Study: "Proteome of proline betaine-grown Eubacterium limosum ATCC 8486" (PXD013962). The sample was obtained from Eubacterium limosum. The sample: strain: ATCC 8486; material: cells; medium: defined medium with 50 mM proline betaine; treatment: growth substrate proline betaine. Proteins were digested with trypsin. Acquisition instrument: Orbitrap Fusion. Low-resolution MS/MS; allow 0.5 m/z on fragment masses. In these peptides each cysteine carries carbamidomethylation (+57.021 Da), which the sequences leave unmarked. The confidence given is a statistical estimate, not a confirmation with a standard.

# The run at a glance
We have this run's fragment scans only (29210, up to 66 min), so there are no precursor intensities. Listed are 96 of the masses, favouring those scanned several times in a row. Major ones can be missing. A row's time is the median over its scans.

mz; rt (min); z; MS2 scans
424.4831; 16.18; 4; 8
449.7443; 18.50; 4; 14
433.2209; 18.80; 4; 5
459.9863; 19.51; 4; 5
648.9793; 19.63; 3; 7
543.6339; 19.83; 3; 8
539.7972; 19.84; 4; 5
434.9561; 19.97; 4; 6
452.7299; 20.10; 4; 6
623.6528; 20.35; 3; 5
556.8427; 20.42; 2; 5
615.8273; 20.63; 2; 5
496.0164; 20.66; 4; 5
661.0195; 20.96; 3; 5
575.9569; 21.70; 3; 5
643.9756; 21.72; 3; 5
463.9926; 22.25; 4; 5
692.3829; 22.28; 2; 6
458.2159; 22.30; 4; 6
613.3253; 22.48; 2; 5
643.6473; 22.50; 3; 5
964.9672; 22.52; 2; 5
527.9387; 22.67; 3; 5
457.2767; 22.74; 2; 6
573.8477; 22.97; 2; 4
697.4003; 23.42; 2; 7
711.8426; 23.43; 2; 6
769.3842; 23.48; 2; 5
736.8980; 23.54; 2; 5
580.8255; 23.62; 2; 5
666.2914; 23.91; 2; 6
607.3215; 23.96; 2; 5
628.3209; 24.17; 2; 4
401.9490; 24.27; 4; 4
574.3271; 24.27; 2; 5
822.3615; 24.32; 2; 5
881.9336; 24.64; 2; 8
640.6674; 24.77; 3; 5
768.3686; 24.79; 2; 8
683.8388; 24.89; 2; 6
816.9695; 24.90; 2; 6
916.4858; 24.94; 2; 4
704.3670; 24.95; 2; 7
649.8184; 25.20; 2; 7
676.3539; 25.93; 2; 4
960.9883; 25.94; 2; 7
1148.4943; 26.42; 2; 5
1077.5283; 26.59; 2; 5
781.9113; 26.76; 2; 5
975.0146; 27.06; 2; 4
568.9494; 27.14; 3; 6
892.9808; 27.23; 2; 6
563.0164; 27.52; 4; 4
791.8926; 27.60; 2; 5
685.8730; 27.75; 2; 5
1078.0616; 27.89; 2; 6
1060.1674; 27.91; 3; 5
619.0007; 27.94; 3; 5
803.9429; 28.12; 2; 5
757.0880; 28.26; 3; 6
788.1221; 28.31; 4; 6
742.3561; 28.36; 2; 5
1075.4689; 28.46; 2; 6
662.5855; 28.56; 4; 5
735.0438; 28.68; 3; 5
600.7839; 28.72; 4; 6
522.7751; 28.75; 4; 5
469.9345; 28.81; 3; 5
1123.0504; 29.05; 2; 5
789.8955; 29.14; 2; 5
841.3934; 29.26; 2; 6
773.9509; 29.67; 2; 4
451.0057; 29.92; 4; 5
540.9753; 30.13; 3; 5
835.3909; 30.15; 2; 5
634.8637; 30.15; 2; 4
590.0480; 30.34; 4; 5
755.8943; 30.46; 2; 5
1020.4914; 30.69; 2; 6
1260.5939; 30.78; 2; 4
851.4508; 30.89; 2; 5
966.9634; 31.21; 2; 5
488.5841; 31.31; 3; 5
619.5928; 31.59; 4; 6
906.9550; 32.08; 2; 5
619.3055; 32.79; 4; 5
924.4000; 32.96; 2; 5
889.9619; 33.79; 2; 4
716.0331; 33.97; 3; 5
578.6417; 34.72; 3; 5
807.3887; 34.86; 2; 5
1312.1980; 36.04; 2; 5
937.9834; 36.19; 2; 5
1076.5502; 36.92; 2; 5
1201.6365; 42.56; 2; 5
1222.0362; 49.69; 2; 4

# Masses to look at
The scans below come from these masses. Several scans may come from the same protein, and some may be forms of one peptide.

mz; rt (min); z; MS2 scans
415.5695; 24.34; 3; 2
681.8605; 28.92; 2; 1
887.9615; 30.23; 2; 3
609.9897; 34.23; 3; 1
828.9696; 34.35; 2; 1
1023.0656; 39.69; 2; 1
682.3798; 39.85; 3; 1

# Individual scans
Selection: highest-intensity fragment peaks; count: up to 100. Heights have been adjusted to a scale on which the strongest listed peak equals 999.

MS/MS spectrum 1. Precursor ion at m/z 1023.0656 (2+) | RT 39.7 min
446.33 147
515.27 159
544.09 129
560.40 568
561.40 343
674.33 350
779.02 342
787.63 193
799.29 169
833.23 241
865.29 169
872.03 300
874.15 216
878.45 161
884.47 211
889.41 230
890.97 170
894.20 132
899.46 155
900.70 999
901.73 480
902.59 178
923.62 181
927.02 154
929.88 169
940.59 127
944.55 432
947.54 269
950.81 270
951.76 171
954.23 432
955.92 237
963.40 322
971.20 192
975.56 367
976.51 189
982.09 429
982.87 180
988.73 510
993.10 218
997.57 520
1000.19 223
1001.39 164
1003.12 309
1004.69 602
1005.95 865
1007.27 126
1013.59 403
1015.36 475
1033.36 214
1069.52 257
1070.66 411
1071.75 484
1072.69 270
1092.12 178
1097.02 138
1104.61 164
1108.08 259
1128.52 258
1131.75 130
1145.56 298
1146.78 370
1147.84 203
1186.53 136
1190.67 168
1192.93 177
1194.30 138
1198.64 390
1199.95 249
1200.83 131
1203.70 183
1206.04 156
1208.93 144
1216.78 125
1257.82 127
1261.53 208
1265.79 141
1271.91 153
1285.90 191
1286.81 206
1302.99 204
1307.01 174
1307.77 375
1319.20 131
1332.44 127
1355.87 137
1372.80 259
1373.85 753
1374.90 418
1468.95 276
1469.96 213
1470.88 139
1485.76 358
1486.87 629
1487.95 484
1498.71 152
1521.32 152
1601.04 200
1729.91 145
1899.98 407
Matched peaks: [(446.33, "y4"), (900.70, "y8"), (1013.59, "y9"), (1070.66, "y10"), (1198.64, "y11"), (1285.90, "y12"), (1485.76, "y14"), (975.56, "b9"), (1145.56, "b11"), (560.40, "y5 or b5"), (1355.87, "b13-NH3 or y13-NH3"), (1372.80, "y13 or b13"), (1468.95, "b14-NH3 or y14-NH3"), (901.73, "y8 iso1"), (976.51, "b9 iso1")]
Candidate peptides:
1. FLDALLSSQGLNLINEAVK, secure
From: TetR family transcriptional regulator (B2M23_09500, A0AAC9QU89)

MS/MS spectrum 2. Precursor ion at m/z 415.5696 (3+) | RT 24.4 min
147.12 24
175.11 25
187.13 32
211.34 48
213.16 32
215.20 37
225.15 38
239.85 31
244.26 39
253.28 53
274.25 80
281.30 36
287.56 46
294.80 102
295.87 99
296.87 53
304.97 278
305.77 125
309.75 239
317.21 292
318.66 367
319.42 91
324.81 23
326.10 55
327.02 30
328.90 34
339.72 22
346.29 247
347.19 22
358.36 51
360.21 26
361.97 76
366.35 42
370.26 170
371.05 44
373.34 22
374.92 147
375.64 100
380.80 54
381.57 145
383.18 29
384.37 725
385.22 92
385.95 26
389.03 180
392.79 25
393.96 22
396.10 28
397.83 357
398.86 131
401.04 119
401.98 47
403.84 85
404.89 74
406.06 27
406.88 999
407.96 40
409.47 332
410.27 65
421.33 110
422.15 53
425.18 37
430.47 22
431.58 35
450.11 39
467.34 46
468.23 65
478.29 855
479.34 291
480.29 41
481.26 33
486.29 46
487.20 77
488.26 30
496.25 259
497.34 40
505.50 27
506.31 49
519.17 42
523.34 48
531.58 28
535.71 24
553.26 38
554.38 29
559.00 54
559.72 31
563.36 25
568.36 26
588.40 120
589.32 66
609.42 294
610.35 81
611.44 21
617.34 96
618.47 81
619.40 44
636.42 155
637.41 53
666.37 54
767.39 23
Matched peaks: [(274.25, "y2"), (421.33, "y3"), (478.29, "y4"), (609.42, "y5"), (523.34, "b5"), (636.42, "b6"), (318.66, "b6++"), (767.39, "b7"), (384.37, "b7++"), (309.75, "b6-H2O++"), (409.47, "p-H2O+++"), (479.34, "y4 iso1"), (610.35, "y5 iso1"), (637.41, "b6 iso1")]
Candidate peptides:
1. KHGVTLMGFVR, secure
From: FdhD/NarQ family protein (B2M23_12655, A0AAC9QUR6)

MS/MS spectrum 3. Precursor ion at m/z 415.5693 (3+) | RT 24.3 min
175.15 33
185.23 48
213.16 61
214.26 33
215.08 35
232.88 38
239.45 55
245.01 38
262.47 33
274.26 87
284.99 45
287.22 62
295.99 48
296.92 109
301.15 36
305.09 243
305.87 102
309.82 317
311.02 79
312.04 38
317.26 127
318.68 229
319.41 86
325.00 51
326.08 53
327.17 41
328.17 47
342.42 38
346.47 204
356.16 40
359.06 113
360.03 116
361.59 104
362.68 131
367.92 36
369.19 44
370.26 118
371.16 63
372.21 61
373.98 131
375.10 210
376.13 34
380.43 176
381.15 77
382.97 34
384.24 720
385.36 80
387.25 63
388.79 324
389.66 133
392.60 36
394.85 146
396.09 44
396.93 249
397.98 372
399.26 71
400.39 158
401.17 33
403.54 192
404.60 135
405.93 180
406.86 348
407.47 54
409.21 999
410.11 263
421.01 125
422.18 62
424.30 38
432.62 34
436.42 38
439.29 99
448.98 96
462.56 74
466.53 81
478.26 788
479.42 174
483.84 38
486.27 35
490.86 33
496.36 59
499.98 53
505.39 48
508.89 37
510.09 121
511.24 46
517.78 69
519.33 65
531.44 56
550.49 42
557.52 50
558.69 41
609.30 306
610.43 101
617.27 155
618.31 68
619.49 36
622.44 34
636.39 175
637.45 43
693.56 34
Same precursor as scan 2 and at about the same time. Recurring here: that scan's b6, b6++, b7++, y2, y4 and y5.
Matched peaks: [(175.15, "y1"), (274.26, "y2"), (478.26, "y4"), (609.30, "y5"), (361.59, "y6++"), (636.39, "b6"), (318.68, "b6++"), (384.24, "b7++"), (309.82, "b6-H2O++"), (305.09, "y5++ or b3-H2O"), (479.42, "y4 iso1"), (610.43, "y5 iso1"), (637.45, "b6 iso1")]
Candidate peptides:
1. KHGVTLMGFVR, secure
From: FdhD/NarQ family protein (B2M23_12655, A0AAC9QUR6)

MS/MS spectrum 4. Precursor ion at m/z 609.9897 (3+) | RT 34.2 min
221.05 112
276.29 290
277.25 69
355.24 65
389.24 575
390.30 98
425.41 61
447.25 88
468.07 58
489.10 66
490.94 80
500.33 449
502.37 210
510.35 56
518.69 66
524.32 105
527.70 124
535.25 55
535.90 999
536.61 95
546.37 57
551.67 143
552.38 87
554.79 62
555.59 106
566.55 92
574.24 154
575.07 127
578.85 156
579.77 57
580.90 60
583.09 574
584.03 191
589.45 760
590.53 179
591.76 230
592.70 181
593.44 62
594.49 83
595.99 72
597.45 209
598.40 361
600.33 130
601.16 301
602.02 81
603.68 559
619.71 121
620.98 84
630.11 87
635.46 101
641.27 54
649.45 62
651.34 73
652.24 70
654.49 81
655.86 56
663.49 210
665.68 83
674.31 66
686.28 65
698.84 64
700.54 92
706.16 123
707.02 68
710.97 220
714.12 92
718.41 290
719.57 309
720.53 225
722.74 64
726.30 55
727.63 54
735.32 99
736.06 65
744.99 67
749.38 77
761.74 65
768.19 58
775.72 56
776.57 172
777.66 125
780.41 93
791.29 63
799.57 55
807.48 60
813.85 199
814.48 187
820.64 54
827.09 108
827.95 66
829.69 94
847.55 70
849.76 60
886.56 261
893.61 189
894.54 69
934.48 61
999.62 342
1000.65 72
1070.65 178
Matched peaks: [(276.29, "y2"), (389.24, "y3"), (502.37, "y4"), (589.45, "y5"), (718.41, "y6"), (847.55, "y7"), (934.48, "y8"), (524.32, "y9++"), (736.06, "y12++"), (651.34, "b5"), (780.41, "b6"), (893.61, "b7"), (447.25, "b7++"), (490.94, "b8++"), (555.59, "b9++"), (619.71, "b10++"), (663.49, "b11++"), (776.57, "b13++"), (827.09, "b14++"), (700.54, "y6-H2O"), (603.68, "p-H2O+++"), (390.30, "y3 iso1"), (590.53, "y5 iso1"), (894.54, "b7 iso1")]
Candidate peptides:
1. LKDFFELSEESILTR with an M+1 precursor, uncertain
2. IKDFFELSEESILTR with an M+1 precursor, uncertain
The sequence fits with Ile and with Leu.
From: FdhD/NarQ family protein (B2M23_12655, A0AAC9QUR6)

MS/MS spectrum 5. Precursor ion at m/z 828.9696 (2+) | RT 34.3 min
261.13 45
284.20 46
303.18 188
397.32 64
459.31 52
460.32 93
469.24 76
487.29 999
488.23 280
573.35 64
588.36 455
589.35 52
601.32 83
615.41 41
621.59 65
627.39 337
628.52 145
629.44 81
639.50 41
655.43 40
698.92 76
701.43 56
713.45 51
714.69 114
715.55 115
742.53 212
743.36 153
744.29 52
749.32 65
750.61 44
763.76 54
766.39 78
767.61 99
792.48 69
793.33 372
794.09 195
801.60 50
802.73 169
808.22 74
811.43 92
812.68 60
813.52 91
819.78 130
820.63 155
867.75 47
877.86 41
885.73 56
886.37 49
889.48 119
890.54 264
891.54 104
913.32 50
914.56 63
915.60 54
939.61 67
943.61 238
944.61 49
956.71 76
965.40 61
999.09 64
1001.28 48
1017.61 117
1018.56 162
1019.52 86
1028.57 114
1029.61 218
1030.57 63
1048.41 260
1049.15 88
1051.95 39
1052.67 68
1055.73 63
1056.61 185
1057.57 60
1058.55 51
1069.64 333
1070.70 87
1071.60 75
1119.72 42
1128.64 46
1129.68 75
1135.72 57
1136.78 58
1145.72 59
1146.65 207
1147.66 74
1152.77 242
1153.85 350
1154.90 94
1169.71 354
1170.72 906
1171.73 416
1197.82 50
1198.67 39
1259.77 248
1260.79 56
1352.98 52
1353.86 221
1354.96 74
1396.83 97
Matched peaks: [(487.29, "y4"), (588.36, "y5"), (701.43, "y6"), (943.61, "y8"), (1056.61, "y9"), (1169.71, "y10"), (601.32, "b6"), (956.71, "b9"), (1069.64, "b10"), (1170.72, "b11"), (469.24, "y4-H2O"), (939.61, "b9-NH3"), (1052.67, "b10-NH3"), (1152.77, "b11-H2O"), (460.32, "a5"), (573.35, "a6"), (811.43, "y7-H2O or b8-NH3"), (1396.83, "y13 or b13"), (589.35, "y5 iso1"), (944.61, "y8 iso1"), (1057.57, "y9 iso1"), (1070.70, "b10 iso1"), (1171.73, "b11 iso1")]
Candidate peptides:
1. LFGGILLNQITPENK, secure
From: FdhD/NarQ family protein (B2M23_12655, A0AAC9QUR6)

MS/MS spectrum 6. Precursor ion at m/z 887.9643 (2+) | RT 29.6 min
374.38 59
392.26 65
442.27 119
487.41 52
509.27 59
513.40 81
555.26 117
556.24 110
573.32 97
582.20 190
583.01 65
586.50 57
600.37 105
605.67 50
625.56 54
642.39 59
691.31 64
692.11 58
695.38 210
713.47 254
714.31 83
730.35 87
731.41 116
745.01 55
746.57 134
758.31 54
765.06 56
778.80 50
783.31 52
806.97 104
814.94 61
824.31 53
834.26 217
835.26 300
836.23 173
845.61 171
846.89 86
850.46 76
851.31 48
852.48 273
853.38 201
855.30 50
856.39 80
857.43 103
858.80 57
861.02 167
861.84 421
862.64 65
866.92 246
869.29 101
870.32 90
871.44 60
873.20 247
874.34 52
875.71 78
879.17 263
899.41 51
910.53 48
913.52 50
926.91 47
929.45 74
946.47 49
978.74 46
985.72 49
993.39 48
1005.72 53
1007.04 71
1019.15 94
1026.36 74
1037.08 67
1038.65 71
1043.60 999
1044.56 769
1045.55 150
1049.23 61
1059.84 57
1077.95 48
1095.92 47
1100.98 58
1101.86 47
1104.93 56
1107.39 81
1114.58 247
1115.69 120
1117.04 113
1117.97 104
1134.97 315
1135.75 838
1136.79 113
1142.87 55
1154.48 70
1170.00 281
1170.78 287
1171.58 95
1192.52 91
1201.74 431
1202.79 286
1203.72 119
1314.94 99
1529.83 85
Matched peaks: [(487.41, "y4"), (586.50, "y5"), (730.35, "y7"), (845.61, "y8"), (946.47, "y9"), (1043.60, "y10"), (1114.58, "y11"), (1201.74, "y12"), (573.32, "b5"), (731.41, "b7"), (442.27, "b4-H2O"), (555.26, "b5-H2O"), (642.39, "b6-H2O"), (713.47, "y7-NH3 or b7-H2O"), (1115.69, "y11 iso1"), (1202.79, "y12 iso1")]
Candidate peptides:
1. CVLSISAPTN(+0.98)GSVQLAR with an M+1 precursor, probable
From: FdhD/NarQ family protein (B2M23_12655, A0AAC9QUR6)

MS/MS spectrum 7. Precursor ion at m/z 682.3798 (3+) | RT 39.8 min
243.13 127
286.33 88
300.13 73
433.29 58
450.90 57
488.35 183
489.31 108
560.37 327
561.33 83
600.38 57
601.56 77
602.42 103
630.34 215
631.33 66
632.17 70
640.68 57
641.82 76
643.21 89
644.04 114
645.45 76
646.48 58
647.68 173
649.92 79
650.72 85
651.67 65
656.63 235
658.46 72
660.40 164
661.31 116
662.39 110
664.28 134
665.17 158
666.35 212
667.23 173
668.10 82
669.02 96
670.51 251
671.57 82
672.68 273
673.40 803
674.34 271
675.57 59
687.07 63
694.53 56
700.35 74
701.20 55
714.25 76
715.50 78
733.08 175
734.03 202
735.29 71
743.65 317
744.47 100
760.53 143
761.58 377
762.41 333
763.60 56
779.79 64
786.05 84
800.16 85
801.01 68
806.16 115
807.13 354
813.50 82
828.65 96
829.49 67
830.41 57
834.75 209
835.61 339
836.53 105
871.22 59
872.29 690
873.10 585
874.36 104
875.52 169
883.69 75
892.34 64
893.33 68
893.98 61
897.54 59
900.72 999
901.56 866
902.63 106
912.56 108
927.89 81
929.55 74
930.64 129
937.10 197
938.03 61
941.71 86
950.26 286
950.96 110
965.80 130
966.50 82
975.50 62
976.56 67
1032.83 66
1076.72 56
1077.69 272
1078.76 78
Matched peaks: [(450.90, "y8++"), (800.16, "y15++"), (835.61, "y16++"), (760.53, "b7"), (975.50, "b9"), (488.35, "b9++"), (630.34, "b12++"), (900.72, "b17++"), (950.26, "b18++"), (645.45, "a6"), (560.37, "y5 or b5"), (673.40, "y6 or b6"), (743.65, "y14++ or b14++")]
Candidate peptides:
1. FLDALLSSQGLNLINEAVK, secure
From: TetR family transcriptional regulator (B2M23_09500, A0AAC9QU89)

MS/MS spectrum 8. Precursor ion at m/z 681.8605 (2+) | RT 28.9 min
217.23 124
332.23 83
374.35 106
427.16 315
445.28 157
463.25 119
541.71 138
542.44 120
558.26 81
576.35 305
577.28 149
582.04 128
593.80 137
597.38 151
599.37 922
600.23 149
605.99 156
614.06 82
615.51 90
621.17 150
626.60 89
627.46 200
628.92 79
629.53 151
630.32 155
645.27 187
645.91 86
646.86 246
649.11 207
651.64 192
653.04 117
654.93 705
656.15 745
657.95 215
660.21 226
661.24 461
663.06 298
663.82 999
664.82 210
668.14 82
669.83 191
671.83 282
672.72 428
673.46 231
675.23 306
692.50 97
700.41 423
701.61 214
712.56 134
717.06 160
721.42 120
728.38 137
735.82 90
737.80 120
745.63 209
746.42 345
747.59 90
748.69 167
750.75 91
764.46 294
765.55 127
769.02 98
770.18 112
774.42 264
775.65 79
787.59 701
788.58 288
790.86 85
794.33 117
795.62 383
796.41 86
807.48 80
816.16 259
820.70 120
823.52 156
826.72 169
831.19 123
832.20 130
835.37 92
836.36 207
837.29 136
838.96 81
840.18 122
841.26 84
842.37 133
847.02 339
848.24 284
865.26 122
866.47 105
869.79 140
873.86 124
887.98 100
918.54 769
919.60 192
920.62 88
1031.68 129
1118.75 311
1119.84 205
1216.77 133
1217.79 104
Matched peaks: [(374.35, "y3"), (599.37, "y5"), (700.41, "y6"), (787.59, "y7"), (918.54, "y8"), (1031.68, "y9"), (1118.75, "y10"), (332.23, "b3"), (445.28, "b4"), (576.35, "b5"), (764.46, "b7"), (558.26, "b5-H2O"), (746.42, "b7-H2O"), (217.23, "a2"), (672.72, "p-H2O++"), (577.28, "b5 iso1"), (600.23, "y5 iso1"), (747.59, "b7-H2O iso1"), (765.55, "b7 iso1"), (788.58, "y7 iso1"), (919.60, "y8 iso1"), (1119.84, "y10 iso1")]
Candidate peptides:
1. MISLMSTPQNLK, secure
From: FdhD/NarQ family protein (B2M23_12655, A0AAC9QUR6)

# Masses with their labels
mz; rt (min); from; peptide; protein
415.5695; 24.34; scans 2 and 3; KHGVTLMGFVR; FdhD/NarQ family protein (A0AAC9QUR6)
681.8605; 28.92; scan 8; MISLMSTPQNLK; FdhD/NarQ family protein (A0AAC9QUR6)
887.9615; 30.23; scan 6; CVLSISAPTN(+0.98)GSVQLAR with an M+1 precursor; FdhD/NarQ family protein (A0AAC9QUR6)
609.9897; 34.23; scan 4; LKDFFELSEESILTR with an M+1 precursor (I or L uncertain); FdhD/NarQ family protein (A0AAC9QUR6)
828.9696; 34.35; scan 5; LFGGILLNQITPENK; FdhD/NarQ family protein (A0AAC9QUR6)
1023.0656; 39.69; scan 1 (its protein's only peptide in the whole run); FLDALLSSQGLNLINEAVK; TetR family transcriptional regulator (A0AAC9QU89) (rests on one peptide)
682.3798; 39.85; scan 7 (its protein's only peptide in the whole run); FLDALLSSQGLNLINEAVK; TetR family transcriptional regulator (A0AAC9QU89) (rests on one peptide)

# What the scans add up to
- Scans 2, 3, 4, 5, 6 and 8: 5 peptides of FdhD/NarQ family protein (B2M23_12655, A0AAC9QUR6). These scans cover residues 38-49, 95-109, 183-197 and 220-247 of its 255 residues.